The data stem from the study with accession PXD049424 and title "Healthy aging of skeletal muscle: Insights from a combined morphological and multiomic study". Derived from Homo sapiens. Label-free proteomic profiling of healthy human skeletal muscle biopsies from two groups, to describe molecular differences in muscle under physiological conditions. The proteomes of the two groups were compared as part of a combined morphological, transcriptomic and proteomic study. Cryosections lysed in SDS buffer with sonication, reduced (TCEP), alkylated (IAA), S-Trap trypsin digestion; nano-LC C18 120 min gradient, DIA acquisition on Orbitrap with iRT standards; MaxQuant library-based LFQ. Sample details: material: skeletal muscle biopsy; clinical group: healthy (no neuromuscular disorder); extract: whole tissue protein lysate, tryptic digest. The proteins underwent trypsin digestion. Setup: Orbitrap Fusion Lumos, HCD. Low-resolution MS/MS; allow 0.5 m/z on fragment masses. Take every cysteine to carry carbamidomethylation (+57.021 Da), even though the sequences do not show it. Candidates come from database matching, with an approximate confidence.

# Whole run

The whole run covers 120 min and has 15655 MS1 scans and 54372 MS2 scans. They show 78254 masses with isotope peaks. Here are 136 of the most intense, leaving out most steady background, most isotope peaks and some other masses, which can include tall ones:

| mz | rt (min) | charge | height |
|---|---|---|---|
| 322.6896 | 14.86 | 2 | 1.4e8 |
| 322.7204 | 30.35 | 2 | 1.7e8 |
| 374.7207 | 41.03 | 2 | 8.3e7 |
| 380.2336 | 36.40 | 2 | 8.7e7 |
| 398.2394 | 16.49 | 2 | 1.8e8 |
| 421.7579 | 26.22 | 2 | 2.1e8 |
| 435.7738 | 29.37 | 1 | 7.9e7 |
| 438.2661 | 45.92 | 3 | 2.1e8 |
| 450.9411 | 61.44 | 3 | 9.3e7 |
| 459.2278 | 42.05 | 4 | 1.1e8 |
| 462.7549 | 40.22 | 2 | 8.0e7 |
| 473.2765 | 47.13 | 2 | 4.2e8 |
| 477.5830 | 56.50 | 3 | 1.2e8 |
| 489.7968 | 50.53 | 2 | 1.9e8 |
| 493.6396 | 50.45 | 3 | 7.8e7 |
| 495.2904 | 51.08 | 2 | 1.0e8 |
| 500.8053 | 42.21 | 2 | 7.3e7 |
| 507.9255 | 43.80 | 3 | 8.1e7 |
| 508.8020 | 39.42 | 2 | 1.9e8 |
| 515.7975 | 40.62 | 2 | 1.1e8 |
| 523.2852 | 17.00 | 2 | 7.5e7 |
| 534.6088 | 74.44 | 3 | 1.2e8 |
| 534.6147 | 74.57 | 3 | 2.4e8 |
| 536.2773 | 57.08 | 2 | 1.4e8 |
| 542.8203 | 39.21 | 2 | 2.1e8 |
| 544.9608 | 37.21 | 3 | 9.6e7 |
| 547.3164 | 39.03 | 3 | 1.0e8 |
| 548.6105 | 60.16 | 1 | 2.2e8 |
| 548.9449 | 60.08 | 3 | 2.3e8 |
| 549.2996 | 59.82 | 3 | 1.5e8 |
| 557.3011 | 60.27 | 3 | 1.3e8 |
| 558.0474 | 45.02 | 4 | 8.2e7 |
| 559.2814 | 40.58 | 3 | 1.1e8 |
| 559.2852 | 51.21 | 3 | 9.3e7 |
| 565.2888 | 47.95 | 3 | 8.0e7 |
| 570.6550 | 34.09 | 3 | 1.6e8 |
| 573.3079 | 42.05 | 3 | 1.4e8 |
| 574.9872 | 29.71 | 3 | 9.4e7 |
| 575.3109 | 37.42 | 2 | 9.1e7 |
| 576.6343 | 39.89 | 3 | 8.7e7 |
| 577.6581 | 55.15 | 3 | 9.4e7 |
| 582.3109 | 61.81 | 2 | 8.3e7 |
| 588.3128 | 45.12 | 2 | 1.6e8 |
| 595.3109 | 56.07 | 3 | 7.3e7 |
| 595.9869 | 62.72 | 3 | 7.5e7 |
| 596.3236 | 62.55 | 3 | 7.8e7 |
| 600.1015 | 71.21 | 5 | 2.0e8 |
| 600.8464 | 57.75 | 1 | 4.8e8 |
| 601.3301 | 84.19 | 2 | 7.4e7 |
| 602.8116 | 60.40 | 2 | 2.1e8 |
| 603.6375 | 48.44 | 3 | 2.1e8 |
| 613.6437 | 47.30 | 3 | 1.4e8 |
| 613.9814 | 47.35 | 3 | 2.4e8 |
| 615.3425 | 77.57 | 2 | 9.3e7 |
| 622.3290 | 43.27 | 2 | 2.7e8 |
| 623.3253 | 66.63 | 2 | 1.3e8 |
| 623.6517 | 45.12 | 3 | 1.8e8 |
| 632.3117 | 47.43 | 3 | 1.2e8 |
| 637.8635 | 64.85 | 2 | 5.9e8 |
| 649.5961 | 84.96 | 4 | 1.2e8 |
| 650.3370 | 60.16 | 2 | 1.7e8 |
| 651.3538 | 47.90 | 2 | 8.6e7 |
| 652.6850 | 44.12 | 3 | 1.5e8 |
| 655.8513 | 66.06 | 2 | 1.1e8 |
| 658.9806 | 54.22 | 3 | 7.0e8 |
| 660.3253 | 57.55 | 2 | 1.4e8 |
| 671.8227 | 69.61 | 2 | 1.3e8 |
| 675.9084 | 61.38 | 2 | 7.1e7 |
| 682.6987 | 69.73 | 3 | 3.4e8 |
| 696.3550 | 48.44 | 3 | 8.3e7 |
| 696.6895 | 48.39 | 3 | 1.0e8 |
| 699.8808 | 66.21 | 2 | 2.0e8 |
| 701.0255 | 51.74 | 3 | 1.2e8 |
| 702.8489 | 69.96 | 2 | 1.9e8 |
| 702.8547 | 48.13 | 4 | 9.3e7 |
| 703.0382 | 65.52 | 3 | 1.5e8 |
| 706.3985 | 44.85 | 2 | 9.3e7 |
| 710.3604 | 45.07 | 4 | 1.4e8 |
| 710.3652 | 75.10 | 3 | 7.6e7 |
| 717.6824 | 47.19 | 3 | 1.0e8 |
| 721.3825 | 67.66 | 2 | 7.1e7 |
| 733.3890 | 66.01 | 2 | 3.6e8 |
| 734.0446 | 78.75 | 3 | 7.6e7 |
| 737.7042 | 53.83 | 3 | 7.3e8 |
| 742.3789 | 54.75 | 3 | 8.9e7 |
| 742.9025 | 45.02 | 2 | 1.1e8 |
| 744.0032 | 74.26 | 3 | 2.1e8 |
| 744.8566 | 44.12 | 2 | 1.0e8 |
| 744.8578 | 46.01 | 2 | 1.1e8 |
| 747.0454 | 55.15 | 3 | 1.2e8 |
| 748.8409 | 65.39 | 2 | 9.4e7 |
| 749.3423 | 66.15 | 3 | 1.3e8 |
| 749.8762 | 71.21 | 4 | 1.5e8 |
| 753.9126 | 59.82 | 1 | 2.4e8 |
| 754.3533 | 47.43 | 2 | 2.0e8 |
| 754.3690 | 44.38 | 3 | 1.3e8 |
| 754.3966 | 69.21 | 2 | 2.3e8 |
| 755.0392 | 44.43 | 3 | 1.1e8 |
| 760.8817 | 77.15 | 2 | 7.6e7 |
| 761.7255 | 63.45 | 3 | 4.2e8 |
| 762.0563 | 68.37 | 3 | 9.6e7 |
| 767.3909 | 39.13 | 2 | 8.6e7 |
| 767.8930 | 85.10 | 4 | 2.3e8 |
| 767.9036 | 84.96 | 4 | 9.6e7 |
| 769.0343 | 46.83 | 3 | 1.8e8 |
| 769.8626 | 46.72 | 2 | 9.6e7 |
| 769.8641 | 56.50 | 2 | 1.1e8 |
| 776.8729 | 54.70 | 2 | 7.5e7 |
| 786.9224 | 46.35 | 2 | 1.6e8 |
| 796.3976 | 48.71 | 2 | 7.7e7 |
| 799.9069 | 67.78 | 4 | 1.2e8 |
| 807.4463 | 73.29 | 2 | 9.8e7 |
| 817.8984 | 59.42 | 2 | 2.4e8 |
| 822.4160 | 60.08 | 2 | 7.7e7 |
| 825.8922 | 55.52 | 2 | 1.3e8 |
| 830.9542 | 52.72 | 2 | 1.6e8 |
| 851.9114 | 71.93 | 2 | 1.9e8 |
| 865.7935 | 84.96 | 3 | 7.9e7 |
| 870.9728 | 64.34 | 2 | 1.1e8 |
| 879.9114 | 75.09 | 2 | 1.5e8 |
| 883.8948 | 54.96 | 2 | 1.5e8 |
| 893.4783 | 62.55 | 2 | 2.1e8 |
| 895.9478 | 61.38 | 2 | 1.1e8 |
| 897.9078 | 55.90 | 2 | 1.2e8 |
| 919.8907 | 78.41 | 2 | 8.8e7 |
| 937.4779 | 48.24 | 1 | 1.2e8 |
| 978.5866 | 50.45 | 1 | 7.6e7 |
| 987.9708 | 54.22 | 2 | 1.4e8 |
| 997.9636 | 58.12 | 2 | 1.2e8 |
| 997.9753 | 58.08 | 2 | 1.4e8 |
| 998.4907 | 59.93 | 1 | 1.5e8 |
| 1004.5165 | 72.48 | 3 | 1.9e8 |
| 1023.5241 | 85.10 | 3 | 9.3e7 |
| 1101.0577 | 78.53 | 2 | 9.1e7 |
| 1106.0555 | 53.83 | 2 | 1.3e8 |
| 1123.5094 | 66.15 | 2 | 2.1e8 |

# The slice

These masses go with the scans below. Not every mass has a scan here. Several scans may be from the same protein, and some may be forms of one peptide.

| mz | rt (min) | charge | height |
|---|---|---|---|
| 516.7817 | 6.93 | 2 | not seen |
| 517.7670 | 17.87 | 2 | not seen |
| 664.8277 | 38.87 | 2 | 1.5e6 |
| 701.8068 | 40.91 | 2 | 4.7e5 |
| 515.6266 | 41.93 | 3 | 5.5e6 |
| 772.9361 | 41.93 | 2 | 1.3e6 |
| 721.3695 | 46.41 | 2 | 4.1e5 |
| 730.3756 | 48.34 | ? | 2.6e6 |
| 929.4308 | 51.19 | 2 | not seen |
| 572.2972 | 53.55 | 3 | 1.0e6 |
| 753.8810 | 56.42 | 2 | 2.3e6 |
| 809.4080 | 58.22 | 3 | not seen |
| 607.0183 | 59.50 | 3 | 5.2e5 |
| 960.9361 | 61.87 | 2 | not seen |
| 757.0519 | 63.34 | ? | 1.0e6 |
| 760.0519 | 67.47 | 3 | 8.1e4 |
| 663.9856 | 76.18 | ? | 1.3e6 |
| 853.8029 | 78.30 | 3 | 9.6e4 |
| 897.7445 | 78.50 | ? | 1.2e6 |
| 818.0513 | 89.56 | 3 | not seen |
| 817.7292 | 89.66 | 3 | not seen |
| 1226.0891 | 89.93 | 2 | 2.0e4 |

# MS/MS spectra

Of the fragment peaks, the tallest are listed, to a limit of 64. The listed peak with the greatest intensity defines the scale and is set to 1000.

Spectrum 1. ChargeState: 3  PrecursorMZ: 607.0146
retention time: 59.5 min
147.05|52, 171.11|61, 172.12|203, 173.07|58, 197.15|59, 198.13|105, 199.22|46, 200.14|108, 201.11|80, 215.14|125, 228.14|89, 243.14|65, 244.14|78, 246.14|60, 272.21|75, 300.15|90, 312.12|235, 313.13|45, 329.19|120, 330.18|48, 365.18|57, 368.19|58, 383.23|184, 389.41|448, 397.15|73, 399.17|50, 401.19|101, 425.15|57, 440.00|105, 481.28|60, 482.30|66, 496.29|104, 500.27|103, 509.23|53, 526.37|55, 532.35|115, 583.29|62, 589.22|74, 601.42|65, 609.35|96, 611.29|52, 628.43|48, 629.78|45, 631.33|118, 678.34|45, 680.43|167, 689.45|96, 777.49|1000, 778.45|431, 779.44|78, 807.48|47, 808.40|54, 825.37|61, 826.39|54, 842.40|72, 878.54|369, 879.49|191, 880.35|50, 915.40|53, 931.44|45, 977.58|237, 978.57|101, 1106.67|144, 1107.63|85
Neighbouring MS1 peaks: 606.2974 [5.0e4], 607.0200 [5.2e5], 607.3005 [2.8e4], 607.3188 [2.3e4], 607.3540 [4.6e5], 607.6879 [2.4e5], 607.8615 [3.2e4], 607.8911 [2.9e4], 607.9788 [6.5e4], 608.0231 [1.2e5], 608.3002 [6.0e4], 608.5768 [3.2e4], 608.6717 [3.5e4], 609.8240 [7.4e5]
Matched peaks: 147.05 (y1); 246.14 (y2); 383.23 (y3); 496.29 (y4); 609.35 (y5); 680.43 (y6); 777.49 (y7); 389.41 (y7^2+); 878.54 (y8); 440.00 (y8^2+); 977.58 (y9); 1106.67 (y10); 689.45 (y13^2+); 215.14 (b2); 329.19 (b3); 272.21 (b5^2+); 842.40 (b8); 228.14 (y2-H2O); 365.18 (y3-H2O); 197.15 (b2-H2O); 198.13 (b2-NH3); 312.12 (b3-NH3); 583.29 (b6-NH3); 825.37 (b8-NH3); 778.45 (y7 isotope); 879.49 (y8 isotope); 978.57 (y9 isotope); 1107.63 (y10 isotope)
Peptide: GR[Deamidated]NLTGLEVTPALLHVK, 90%
From: Nebulin (NEB, P20929)

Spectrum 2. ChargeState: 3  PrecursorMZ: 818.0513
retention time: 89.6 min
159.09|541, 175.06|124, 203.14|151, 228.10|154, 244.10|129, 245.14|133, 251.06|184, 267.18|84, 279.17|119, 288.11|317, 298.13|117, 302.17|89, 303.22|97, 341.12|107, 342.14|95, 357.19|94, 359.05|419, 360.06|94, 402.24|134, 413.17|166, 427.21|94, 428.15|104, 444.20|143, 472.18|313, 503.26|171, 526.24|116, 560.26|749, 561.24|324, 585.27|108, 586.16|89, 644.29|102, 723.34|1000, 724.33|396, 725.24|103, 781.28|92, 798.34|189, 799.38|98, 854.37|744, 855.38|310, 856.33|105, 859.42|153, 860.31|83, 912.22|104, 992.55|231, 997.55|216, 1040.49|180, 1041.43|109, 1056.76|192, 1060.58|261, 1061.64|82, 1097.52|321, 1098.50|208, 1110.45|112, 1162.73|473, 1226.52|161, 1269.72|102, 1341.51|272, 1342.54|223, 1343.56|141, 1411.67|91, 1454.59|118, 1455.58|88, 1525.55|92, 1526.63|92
Matched peaks: 175.06 (y1); 303.22 (y2); 402.24 (y3); 503.26 (y4); 560.26 (y5); 723.34 (y6); 854.37 (y7); 1040.49 (y8); 1097.52 (y9); 1226.52 (y10); 1341.51 (y11); 1454.59 (y12); 1525.55 (y13); 288.11 (b3); 359.05 (b4); 472.18 (b5); 585.27 (b6); 798.34 (b8); 997.55 (b10); 1110.45 (b11); 1411.67 (b14); 341.12 (b4-H2O); 781.28 (b8-NH3); 444.20 (a5); 159.09 (immonium W); 360.06 (b4 isotope); 561.24 (y5 isotope); 724.33 (y6 isotope); 855.38 (y7 isotope); 1041.43 (y8 isotope); 1098.50 (y9 isotope); 1342.54 (y11 isotope); 1455.58 (y12 isotope); 1526.63 (y13 isotope)
Peptide: DGDAIINVQAIDEGWMYGTVQR picked at isotope +1, 75%
From: Nebulin (NEB, P20929), if the peptide is right

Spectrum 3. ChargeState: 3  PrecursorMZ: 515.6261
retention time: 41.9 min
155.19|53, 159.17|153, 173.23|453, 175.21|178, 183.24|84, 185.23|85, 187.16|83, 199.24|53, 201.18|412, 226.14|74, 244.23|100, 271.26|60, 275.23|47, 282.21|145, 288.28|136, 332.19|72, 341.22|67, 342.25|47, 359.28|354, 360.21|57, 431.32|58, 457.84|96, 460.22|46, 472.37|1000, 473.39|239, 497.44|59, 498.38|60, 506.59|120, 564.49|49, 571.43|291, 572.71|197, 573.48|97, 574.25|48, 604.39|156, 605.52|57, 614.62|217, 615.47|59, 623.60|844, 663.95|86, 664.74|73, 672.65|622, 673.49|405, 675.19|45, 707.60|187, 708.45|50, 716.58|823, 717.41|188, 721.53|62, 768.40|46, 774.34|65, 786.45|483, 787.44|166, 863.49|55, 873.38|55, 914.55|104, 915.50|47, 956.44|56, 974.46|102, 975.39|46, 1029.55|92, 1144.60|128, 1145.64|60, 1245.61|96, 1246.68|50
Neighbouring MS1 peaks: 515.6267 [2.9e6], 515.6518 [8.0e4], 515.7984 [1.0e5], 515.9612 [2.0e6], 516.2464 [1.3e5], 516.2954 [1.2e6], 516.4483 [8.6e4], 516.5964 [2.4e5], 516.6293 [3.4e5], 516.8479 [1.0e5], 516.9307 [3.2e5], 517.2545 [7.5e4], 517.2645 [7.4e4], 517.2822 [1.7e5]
Matched peaks: 175.21 (y1); 288.28 (y2); 359.28 (y3); 472.37 (y4); 571.43 (y5); 672.65 (y6); 786.45 (y7); 914.55 (y8); 457.84 (y8^2+); 1029.55 (y9); 1144.60 (y10); 572.71 (y10^2+); 1245.61 (y11); 623.60 (y11^2+); 716.58 (y13^2+); 201.18 (b2); 873.38 (b8); 974.46 (b9); 271.26 (y2-NH3); 341.22 (y3-H2O); 506.59 (y9-H2O^2+); 614.62 (y11-H2O^2+); 663.95 (y12-H2O^2+); 707.60 (y13-H2O^2+); 183.24 (b2-H2O); 282.21 (b3-H2O); 498.38 (b5-H2O); 956.44 (b9-H2O); 173.23 (a2); 360.21 (y3 isotope); 473.39 (y4 isotope); 787.44 (y7 isotope); 915.50 (y8 isotope); 975.39 (b9 isotope); 1145.64 (y10 isotope); 1246.68 (y11 isotope)
Peptide: LSVTDDKNTVLALR, 99%
From: Nebulin (NEB, P20929)

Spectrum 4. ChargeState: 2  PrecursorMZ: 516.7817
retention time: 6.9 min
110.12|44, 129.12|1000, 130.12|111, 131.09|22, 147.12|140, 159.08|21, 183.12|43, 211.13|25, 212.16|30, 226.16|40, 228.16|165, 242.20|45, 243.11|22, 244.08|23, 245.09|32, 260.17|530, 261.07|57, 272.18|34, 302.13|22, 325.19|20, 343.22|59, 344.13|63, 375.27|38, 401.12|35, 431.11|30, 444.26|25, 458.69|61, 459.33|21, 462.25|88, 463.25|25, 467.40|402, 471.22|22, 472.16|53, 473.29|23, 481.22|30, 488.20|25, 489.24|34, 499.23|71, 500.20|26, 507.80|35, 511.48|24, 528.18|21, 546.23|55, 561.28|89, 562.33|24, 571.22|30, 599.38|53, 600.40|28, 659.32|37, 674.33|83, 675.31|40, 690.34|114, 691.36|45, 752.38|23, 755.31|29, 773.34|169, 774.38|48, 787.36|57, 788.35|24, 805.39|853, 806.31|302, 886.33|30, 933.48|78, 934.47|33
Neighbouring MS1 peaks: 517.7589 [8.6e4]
Matched peaks: 147.12 (y1); 260.17 (y2); 375.27 (y3); 462.25 (y4); 561.28 (y5); 690.34 (y6); 805.39 (y7); 933.48 (y8); 467.40 (y8^2+); 228.16 (b2); 343.22 (b3); 472.16 (b4); 571.22 (b5); 773.34 (b7); 129.12 (y1-H2O); 242.20 (y2-H2O); 787.36 (y7-H2O); 211.13 (b2-NH3); 325.19 (b3-H2O); 755.31 (b7-H2O); 463.25 (y4 isotope); 473.29 (b4 isotope); 562.33 (y5 isotope); 691.36 (y6 isotope); 774.38 (b7 isotope); 806.31 (y7 isotope); 934.47 (y8 isotope)
Peptide: VKDEVSDLK, 99%
From: Nebulin (NEB, P20929)

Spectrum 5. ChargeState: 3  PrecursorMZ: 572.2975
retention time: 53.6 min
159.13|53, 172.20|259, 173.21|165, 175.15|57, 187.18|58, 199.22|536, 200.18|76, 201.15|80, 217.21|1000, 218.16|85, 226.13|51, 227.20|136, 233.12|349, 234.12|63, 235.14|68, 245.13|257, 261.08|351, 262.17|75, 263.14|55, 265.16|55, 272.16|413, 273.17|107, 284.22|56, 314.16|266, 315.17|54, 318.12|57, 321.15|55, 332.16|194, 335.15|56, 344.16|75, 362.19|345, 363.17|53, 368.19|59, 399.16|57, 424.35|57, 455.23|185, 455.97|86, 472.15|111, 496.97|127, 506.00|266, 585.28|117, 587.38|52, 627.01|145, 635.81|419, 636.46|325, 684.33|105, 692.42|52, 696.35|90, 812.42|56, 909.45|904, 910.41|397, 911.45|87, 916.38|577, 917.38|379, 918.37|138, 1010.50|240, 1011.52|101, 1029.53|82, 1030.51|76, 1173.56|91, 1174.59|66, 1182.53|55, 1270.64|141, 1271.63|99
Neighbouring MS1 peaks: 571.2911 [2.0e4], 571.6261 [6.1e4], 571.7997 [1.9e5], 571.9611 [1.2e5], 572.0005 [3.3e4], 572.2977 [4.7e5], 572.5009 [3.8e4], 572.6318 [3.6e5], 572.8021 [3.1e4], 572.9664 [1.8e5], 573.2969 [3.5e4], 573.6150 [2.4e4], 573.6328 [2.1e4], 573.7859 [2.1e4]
Matched peaks: 175.15 (y1); 335.15 (y2); 472.15 (y3); 585.28 (y4); 684.33 (y5); 812.42 (y6); 909.45 (y7); 1010.50 (y8); 506.00 (y8^2+); 1173.56 (y9); 587.38 (y9^2+); 1270.64 (y10); 635.81 (y10^2+); 424.35 (y10^3+); 692.42 (y11^2+); 245.13 (b2); 332.16 (b3); 318.12 (y2-NH3); 496.97 (y8-H2O^2+); 627.01 (y10-H2O^2+); 227.20 (b2-H2O); 314.16 (b3-H2O); 217.21 (a2); 455.23 (y7^2+ or y3-NH3); 910.41 (y7 isotope); 1011.52 (y8 isotope); 1174.59 (y9 isotope); 1271.63 (y10 isotope)
Peptide: MISLPYTPQVIHCR, 99%
From: Nebulin (NEB, P20929)

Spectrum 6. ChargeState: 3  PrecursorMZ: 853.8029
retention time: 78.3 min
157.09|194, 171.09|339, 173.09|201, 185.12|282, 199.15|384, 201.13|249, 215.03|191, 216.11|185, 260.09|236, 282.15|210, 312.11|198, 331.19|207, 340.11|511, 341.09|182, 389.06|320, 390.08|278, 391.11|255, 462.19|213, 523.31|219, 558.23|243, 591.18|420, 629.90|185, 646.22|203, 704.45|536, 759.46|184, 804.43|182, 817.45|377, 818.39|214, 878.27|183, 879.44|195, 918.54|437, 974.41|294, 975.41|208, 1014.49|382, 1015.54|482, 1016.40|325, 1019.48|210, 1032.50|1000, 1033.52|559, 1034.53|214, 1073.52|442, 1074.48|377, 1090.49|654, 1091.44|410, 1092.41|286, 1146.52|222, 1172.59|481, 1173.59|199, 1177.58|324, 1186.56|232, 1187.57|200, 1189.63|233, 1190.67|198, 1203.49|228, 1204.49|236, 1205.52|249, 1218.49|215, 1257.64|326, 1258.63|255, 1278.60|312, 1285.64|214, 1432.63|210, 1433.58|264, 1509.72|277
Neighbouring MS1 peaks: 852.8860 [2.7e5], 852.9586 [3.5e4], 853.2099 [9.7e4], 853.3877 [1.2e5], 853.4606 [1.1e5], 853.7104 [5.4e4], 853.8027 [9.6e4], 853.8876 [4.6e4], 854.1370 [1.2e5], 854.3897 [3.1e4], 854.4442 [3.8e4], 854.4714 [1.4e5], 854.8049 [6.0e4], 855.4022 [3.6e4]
Compared with scan 3, the neutral mass is about 1014.53 Da heavier. Recurring here: scan 3's b2 and b9. Shifted by that mass: scan 3's y1 to 1189.63 (y10 here).
Matched peaks: 260.09 (y2); 462.19 (y4); 591.18 (y5); 704.45 (y6); 817.45 (y7); 918.54 (y8); 1032.50 (y9); 1189.63 (y10); 201.13 (b2); 759.46 (b7); 974.41 (b9); 1073.52 (b10); 1186.56 (b11); 1257.64 (b12); 1015.54 (y9-NH3); 1172.59 (y10-NH3); 1285.64 (y11-NH3); 282.15 (b3-H2O); 173.09 (a2); 818.39 (y7 isotope); 975.41 (b9 isotope); 1016.40 (y9-NH3 isotope); 1033.52 (y9 isotope); 1074.48 (b10 isotope); 1173.59 (y10-NH3 isotope); 1187.57 (b11 isotope); 1190.67 (y10 isotope); 1258.63 (b12 isotope)
Peptide: LSVTDDKNTVLALR[Deamidated]NTLIESDLK, 99%
From: Nebulin (NEB, P20929)

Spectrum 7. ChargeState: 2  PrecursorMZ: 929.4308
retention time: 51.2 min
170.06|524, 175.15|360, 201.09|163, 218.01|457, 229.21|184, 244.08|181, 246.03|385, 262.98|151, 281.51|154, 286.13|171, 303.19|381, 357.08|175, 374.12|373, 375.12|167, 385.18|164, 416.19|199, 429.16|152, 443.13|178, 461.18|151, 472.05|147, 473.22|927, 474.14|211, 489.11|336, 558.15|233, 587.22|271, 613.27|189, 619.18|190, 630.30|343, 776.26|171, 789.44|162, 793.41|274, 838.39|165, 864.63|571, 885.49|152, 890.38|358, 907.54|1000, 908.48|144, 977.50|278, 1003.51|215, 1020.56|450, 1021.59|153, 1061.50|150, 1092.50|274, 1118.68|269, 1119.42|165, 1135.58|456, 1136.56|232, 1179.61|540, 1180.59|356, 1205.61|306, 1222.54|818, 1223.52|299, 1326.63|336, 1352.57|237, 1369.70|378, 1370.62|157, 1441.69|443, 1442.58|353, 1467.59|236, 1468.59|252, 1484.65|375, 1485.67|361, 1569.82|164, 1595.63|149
Matched peaks: 175.15 (y1); 303.19 (y2); 416.19 (y3); 473.22 (y4); 630.30 (y5); 793.41 (y6); 907.54 (y7); 1020.56 (y8); 1135.58 (y9); 1222.54 (y10); 1369.70 (y11); 1484.65 (y12); 246.03 (b2); 374.12 (b3); 489.11 (b4); 838.39 (b7); 286.13 (y2-NH3); 613.27 (y5-NH3); 1003.51 (y8-NH3); 1205.61 (y10-NH3); 1352.57 (y11-NH3); 1467.59 (y12-NH3); 1595.63 (y13-NH3); 357.08 (b3-NH3); 472.05 (b4-NH3); 619.18 (b5-NH3); 218.01 (a2); 461.18 (a4); 474.14 (y4 isotope); 908.48 (y7 isotope); 1021.59 (y8 isotope); 1136.56 (y9 isotope); 1223.52 (y10 isotope); 1370.62 (y11 isotope); 1468.59 (y12-NH3 isotope); 1485.67 (y12 isotope)
Peptide: NMQDFSDINYR[Deamidated]GIQR, 90%
From: Nebulin (NEB, P20929)

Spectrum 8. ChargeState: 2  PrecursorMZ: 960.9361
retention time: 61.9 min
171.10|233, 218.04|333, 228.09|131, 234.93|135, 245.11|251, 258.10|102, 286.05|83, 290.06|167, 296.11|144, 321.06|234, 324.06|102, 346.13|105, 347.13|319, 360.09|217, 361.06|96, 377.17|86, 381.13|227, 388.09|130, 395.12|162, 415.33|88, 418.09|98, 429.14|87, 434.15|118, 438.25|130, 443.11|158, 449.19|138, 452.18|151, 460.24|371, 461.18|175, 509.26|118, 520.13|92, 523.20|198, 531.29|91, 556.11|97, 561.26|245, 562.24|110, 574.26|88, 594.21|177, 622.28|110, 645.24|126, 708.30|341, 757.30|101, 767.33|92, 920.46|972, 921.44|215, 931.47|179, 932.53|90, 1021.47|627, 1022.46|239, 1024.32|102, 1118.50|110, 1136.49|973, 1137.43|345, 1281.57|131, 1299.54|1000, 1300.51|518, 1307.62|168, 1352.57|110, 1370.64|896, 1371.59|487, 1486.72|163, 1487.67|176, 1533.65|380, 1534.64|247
Matched peaks: 347.13 (y3); 460.24 (y4); 561.26 (y5); 708.30 (y6); 920.46 (y8); 1021.47 (y9); 1136.49 (y10); 1299.54 (y11); 1370.64 (y12); 1533.65 (y13); 171.10 (b2); 228.09 (b3); 388.09 (b4); 622.28 (b6); 258.10 (y2-H2O); 443.11 (y4-NH3); 1118.50 (y10-H2O); 1281.57 (y11-H2O); 1352.57 (y12-H2O); 360.09 (a4); 523.20 (a5); 594.21 (a6); 757.30 (a7); 767.33 (b7-H2O or y13^2+); 562.24 (y5 isotope); 921.44 (y8 isotope); 1022.46 (y9 isotope); 1137.43 (y10 isotope); 1300.51 (y11 isotope); 1371.59 (y12 isotope); 1534.64 (y13 isotope)
Peptide: GIGCYAYDTPDFTLAEK, 99%
From: Nebulin (NEB, P20929)

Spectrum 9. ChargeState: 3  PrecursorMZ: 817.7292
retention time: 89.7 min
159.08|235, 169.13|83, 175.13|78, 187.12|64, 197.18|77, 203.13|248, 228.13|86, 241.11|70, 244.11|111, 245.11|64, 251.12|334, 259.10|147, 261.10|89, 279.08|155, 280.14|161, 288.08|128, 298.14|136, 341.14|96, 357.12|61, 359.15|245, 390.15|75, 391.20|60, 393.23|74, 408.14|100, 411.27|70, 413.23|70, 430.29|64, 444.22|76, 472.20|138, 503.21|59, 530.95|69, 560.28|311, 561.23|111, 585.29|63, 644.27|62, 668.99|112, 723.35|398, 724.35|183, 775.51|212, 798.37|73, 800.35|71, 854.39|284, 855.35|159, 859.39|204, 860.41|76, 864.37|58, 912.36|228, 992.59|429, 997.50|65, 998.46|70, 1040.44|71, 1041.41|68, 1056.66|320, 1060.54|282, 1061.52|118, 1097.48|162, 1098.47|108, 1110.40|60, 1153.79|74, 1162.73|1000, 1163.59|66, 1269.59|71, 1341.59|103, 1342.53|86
Matched peaks: 175.13 (y1); 503.21 (y4); 560.28 (y5); 723.35 (y6); 854.39 (y7); 1040.44 (y8); 1097.48 (y9); 1341.59 (y11); 288.08 (b3); 359.15 (b4); 472.20 (b5); 585.29 (b6); 798.37 (b8); 997.50 (b10); 668.99 (b13-H2O^2+); 444.22 (a5); 159.08 (immonium W); 561.23 (y5 isotope); 724.35 (y6 isotope); 855.35 (y7 isotope); 1098.47 (y9 isotope); 1342.53 (y11 isotope)
Peptide: DGDAIINVQAIDEGWMYGTVQR, 99%
From: Nebulin (NEB, P20929)

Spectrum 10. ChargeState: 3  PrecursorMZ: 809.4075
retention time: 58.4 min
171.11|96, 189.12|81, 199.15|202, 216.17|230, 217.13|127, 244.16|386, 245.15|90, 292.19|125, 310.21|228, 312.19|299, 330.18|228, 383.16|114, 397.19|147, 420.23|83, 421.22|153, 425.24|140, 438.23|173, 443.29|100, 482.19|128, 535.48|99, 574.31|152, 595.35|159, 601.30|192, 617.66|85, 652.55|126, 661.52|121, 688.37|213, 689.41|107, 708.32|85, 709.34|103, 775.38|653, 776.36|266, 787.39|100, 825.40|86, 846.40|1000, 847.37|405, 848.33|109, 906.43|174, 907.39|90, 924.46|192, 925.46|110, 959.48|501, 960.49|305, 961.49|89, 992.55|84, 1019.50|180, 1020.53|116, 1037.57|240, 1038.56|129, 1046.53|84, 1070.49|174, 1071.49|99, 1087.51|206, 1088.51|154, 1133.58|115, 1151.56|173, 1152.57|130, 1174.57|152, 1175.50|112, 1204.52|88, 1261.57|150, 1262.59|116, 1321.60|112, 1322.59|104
Matched peaks: 310.21 (y2); 438.23 (y3); 601.30 (y4); 775.38 (y6); 846.40 (y7); 959.48 (y8); 1087.51 (y9); 1174.57 (y10); 992.55 (y17^2+); 330.18 (b3); 443.29 (b4); 574.31 (b5); 825.40 (b7); 924.46 (b8); 1037.57 (b9); 1151.56 (b10); 292.19 (y2-H2O); 420.23 (y3-H2O); 421.22 (y3-NH3); 1070.49 (y9-NH3); 199.15 (b2-H2O); 312.19 (b3-H2O); 425.24 (b4-H2O); 906.43 (b8-H2O); 1019.50 (b9-H2O); 1133.58 (b10-H2O); 661.52 (b12-H2O^2+); 189.12 (a2); 688.37 (y5 or b6); 776.36 (y6 isotope); 847.37 (y7 isotope); 925.46 (b8 isotope); 960.49 (y8 isotope); 1038.56 (b9 isotope); 1071.49 (y9-NH3 isotope); 1088.51 (y9 isotope); 1152.57 (b10 isotope); 1175.50 (y10 isotope)
Peptide: ESLIMNHVLNTSQLASSYQYK, 99%
From: Nebulin (NEB, P20929)

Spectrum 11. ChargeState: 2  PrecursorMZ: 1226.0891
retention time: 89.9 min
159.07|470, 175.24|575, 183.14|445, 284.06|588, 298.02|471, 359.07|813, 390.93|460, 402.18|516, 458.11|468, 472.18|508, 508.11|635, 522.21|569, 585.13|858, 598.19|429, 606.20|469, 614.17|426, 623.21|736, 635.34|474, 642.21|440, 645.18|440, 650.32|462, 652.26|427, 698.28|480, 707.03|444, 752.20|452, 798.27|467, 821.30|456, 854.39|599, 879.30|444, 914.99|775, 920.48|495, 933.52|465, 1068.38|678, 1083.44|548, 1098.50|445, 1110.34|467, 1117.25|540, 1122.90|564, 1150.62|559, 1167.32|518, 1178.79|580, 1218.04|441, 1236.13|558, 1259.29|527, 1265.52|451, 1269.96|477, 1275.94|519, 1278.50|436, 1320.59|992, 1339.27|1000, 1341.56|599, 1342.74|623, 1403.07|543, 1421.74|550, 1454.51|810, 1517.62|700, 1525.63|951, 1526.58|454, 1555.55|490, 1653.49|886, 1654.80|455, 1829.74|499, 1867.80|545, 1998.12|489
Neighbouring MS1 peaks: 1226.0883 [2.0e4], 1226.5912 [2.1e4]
Same neutral mass as scan 9, in a different charge state and at about the same time. The peaks in common include scan 9's b4, b5, b6, b8, y1, y7 and y11.
Matched peaks: 175.24 (y1); 402.18 (y3); 854.39 (y7); 1341.56 (y11); 1454.51 (y12); 1525.63 (y13); 1653.49 (y14); 359.07 (b4); 472.18 (b5); 585.13 (b6); 798.27 (b8); 1110.34 (b11); 159.07 (immonium W); 1342.74 (y11 isotope); 1526.58 (y13 isotope)
Peptide: DGDAIINVQAIDEGWMYGTVQR, 90%
From: Nebulin (NEB, P20929)

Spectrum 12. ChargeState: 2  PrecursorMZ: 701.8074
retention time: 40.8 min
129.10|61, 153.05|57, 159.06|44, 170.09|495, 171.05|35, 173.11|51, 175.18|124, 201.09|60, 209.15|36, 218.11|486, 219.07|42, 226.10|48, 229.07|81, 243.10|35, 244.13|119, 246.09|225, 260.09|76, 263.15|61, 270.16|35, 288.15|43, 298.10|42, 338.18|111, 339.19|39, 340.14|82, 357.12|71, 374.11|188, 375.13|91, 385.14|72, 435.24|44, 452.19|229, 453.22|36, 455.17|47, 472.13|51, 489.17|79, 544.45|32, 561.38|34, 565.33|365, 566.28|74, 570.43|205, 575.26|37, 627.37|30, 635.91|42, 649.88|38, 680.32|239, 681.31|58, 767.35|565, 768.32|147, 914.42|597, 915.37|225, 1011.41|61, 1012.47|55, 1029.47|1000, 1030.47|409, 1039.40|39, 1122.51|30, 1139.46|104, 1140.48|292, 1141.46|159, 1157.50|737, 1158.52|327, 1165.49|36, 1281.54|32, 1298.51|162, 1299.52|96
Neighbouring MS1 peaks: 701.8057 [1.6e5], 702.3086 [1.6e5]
Compared with scan 7, this peptide measures about 455.25 Da lighter. The peaks in common include scan 7's b2, b3, b4 and y1. Moved by the same mass: that scan's y6 to 338.18 (y2 here), y7 to 452.19 (y3 here), y8 to 565.33 (y4 here), y9 to 680.32 (y5 here), y10 to 767.35 (y6 here).
Matched peaks: 175.18 (y1); 338.18 (y2); 452.19 (y3); 565.33 (y4); 680.32 (y5); 767.35 (y6); 914.42 (y7); 1029.47 (y8); 1157.50 (y9); 246.09 (b2); 374.11 (b3); 489.17 (b4); 435.24 (y3-NH3); 1011.41 (y8-H2O); 1139.46 (y9-H2O); 1140.48 (y9-NH3); 570.43 (y9-H2O^2+); 229.07 (b2-NH3); 357.12 (b3-NH3); 472.13 (b4-NH3); 218.11 (a2); 453.22 (y3 isotope); 566.28 (y4 isotope); 681.31 (y5 isotope); 768.32 (y6 isotope); 915.37 (y7 isotope); 1030.47 (y8 isotope); 1141.46 (y9-NH3 isotope); 1158.52 (y9 isotope)
Peptide: NMQDFSDINYR, 99%
From: Nebulin (NEB, P20929)

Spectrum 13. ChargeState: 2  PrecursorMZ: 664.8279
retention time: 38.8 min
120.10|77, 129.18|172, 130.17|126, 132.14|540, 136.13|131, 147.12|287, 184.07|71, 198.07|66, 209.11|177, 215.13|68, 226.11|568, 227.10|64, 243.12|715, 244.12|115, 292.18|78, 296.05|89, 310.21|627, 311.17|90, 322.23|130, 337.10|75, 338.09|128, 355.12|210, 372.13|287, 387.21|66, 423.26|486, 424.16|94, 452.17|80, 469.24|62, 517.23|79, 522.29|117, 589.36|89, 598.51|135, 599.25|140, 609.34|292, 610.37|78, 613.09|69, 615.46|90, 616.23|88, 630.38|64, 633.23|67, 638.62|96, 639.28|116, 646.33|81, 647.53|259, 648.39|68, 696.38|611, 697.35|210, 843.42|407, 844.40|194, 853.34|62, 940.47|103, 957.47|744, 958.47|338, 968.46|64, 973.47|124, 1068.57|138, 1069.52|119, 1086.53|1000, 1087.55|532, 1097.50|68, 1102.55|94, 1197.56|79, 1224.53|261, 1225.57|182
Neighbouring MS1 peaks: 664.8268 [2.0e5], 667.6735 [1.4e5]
Matched peaks: 147.12 (y1); 310.21 (y2); 423.26 (y3); 522.29 (y4); 609.34 (y5); 696.38 (y6); 843.42 (y7); 957.47 (y8); 1086.53 (y9); 243.12 (b2); 372.13 (b3); 633.23 (b5); 129.18 (y1-H2O); 292.18 (y2-H2O); 940.47 (y8-NH3); 1068.57 (y9-H2O); 1197.56 (y10-NH3); 226.11 (b2-NH3); 355.12 (b3-NH3); 469.24 (b4-NH3); 215.13 (a2); 120.10 (immonium F); 136.13 (immonium Y); 424.16 (y3 isotope); 610.37 (y5 isotope); 697.35 (y6 isotope); 844.40 (y7 isotope); 958.47 (y8 isotope); 1087.55 (y9 isotope)
Peptide: NQENFSSVLYK, 99%
From: Nebulin (NEB, P20929)

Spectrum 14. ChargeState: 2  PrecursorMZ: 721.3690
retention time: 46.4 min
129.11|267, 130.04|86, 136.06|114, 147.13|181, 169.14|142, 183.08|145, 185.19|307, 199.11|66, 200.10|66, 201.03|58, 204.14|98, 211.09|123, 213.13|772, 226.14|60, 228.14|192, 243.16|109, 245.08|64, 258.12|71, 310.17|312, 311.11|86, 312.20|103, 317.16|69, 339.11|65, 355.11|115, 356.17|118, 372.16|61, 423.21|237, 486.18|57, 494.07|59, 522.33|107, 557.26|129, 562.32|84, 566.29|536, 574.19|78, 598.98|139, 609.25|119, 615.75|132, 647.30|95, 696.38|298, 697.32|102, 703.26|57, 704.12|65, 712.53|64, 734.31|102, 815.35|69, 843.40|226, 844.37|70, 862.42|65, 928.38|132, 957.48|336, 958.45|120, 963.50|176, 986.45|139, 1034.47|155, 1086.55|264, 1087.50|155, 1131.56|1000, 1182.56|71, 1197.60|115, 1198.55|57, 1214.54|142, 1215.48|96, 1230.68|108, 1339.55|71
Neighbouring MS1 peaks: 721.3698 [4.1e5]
Compared with scan 13, this peptide measures about 113.08 Da heavier. Shared peaks include scan 13's y2, y3, y4, y5, y6, y7, y8 and y9. Shifted by that mass: that scan's b2 to 356.17 (b3 here).
Matched peaks: 147.13 (y1); 310.17 (y2); 423.21 (y3); 522.33 (y4); 609.25 (y5); 696.38 (y6); 843.40 (y7); 957.48 (y8); 1086.55 (y9); 1214.54 (y10); 228.14 (b2); 356.17 (b3); 129.11 (y1-H2O); 1197.60 (y10-NH3); 598.98 (y10-H2O^2+); 211.09 (b2-NH3); 339.11 (b3-NH3); 815.35 (b7-H2O); 200.10 (a2); 712.53 (precursor-H2O^2+); 136.06 (immonium Y); 697.32 (y6 isotope); 844.37 (y7 isotope); 958.45 (y8 isotope); 1087.50 (y9 isotope); 1198.55 (y10-NH3 isotope); 1215.48 (y10 isotope)
Peptide: LNQENFSSVLYK, 99%
From: Nebulin (NEB, P20929)

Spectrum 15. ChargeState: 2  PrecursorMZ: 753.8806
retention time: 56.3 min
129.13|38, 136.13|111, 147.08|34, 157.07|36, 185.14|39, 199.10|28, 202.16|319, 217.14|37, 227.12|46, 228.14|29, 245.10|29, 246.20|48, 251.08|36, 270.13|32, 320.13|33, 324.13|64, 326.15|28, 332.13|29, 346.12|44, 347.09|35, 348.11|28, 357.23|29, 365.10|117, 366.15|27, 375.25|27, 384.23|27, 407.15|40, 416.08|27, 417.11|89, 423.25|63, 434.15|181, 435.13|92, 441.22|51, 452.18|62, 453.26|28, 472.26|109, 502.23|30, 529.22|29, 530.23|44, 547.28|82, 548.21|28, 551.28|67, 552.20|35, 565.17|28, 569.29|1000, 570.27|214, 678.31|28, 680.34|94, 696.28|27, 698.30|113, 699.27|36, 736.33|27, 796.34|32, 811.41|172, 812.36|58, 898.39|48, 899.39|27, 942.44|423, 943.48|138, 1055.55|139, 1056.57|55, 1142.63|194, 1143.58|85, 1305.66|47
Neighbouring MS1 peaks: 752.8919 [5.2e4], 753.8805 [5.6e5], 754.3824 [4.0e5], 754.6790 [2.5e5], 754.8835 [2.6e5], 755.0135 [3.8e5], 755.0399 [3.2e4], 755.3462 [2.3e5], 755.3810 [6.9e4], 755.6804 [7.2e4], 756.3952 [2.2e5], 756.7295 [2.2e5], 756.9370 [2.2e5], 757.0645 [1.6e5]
Matched peaks: 147.08 (y1); 246.20 (y2); 375.25 (y3); 472.26 (y4); 569.29 (y5); 698.30 (y6); 811.41 (y7); 942.44 (y8); 1055.55 (y9); 1142.63 (y10); 1305.66 (y11); 202.16 (b2); 365.10 (b3); 452.18 (b4); 565.17 (b5); 696.28 (b6); 129.13 (y1-H2O); 357.23 (y3-H2O); 551.28 (y5-H2O); 680.34 (y6-H2O); 185.14 (b2-NH3); 434.15 (b4-H2O); 547.28 (b5-H2O); 678.31 (b6-H2O); 136.13 (immonium Y); 366.15 (b3 isotope); 570.27 (y5 isotope); 699.27 (y6 isotope); 812.36 (y7 isotope); 943.48 (y8 isotope); 1056.57 (y9 isotope); 1143.58 (y10 isotope)
Peptide: SNYSIMLEPPEVK, 99%
From: Nebulin (NEB, P20929)

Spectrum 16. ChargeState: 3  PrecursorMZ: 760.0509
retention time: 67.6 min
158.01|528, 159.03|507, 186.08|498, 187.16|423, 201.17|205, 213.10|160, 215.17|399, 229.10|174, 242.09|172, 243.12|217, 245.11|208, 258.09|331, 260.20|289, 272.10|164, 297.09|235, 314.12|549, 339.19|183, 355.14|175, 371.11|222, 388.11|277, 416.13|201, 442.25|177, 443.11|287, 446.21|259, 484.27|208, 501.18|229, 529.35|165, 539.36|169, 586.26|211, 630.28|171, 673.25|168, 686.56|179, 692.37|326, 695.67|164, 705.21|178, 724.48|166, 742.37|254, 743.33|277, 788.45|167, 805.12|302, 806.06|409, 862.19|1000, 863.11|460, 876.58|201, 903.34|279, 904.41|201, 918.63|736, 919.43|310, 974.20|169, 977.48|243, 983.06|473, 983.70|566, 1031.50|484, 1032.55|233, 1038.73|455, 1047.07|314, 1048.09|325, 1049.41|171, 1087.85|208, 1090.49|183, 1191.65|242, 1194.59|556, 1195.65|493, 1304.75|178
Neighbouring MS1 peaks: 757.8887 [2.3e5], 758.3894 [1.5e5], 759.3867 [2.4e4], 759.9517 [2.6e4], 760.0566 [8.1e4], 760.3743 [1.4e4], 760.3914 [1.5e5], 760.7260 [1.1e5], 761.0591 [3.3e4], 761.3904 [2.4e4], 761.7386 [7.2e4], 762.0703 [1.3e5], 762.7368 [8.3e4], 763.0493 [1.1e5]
Matched peaks: 260.20 (y2); 446.21 (y3); 673.25 (y5); 788.45 (y6); 903.34 (y7); 1031.50 (y8); 1194.59 (y9); 805.12 (y13^2+); 862.19 (y14^2+); 918.63 (y15^2+); 983.06 (y16^2+); 1047.07 (y17^2+); 186.08 (b2); 314.12 (b3); 443.11 (b4); 242.09 (y2-H2O); 243.12 (y2-NH3); 974.20 (y16-H2O^2+); 297.09 (b3-NH3); 484.27 (b9-H2O^2+); 158.01 (a2); 159.03 (immonium W); 904.41 (y7 isotope); 1032.55 (y8 isotope); 1195.65 (y9 isotope)
Peptide: NAQEILSDNVYKDDLNWLK, 99%
From: Nebulin (NEB, P20929)

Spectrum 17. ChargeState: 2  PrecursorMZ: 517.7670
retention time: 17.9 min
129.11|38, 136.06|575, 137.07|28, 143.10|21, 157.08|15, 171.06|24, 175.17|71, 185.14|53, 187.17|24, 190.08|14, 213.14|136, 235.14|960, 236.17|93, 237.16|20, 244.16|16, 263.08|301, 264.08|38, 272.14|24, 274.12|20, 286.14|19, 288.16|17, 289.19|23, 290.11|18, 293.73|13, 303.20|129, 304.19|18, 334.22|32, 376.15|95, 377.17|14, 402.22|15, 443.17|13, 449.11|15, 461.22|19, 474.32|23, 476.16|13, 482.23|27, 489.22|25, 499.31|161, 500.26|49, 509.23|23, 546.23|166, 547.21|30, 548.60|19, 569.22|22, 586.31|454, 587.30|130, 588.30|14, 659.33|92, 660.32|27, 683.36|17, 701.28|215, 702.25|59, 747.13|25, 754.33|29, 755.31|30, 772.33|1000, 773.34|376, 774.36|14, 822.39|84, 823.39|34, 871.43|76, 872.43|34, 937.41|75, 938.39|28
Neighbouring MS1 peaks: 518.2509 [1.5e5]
Matched peaks: 175.17 (y1); 289.19 (y2); 402.22 (y3); 499.31 (y4); 586.31 (y5); 701.28 (y6); 772.33 (y7); 871.43 (y8); 263.08 (b2); 334.22 (b3); 272.14 (y2-NH3); 482.23 (y4-NH3); 569.22 (y5-NH3); 754.33 (y7-H2O); 755.31 (y7-NH3); 235.14 (a2); 500.26 (y4 isotope); 587.30 (y5 isotope); 702.25 (y6 isotope); 773.34 (y7 isotope); 872.43 (y8 isotope)
Peptide: YVADSPINR, 99%
From: Nebulin (NEB, P20929)

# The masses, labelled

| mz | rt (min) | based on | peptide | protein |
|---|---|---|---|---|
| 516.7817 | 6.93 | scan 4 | VKDEVSDLK | NEB |
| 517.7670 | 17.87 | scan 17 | YVADSPINR | NEB |
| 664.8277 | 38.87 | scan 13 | NQENFSSVLYK | NEB |
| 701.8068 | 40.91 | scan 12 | NMQDFSDINYR | NEB |
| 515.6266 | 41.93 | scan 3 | LSVTDDKNTVLALR | NEB |
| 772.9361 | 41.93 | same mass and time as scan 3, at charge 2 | LSVTDDKNTVLALR | NEB |
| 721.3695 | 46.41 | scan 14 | LNQENFSSVLYK | NEB |
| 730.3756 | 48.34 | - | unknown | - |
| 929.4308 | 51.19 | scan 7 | NMQDFSDINYR[Deamidated]GIQR | NEB |
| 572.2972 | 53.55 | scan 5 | MISLPYTPQVIHCR | NEB |
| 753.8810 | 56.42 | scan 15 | SNYSIMLEPPEVK | NEB |
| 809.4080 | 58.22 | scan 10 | ESLIMNHVLNTSQLASSYQYK | NEB |
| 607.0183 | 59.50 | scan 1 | GR[Deamidated]NLTGLEVTPALLHVK | NEB |
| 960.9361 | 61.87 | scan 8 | GIGCYAYDTPDFTLAEK | NEB |
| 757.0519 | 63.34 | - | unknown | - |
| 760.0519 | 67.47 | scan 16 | NAQEILSDNVYKDDLNWLK | NEB |
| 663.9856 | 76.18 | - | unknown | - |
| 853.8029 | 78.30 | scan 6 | LSVTDDKNTVLALR[Deamidated]NTLIESDLK | NEB |
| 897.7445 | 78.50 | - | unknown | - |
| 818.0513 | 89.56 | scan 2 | DGDAIINVQAIDEGWMYGTVQR picked at isotope +1 (uncertain) | NEB, if the peptide is right |
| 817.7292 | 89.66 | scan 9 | DGDAIINVQAIDEGWMYGTVQR | NEB |
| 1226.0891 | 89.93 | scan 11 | DGDAIINVQAIDEGWMYGTVQR | NEB |

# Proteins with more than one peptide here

- Scans 1, 3, 4, 5, 6, 7, 8, 9, 10, 11, 12, 13, 14, 15, 16 and 17: 15 peptides of Nebulin (NEB, P20929). These scans cover residues 6290-6308, 6768-6781, 7046-7062, 7085-7093, 7204-7212, 7295-7317, 7401-7413, 7549-7569, 7648-7664, 7939-7949, 8000-8011, 8320-8334 and 8489-8510 of its 8525 residues. Scan 2 may belong here too.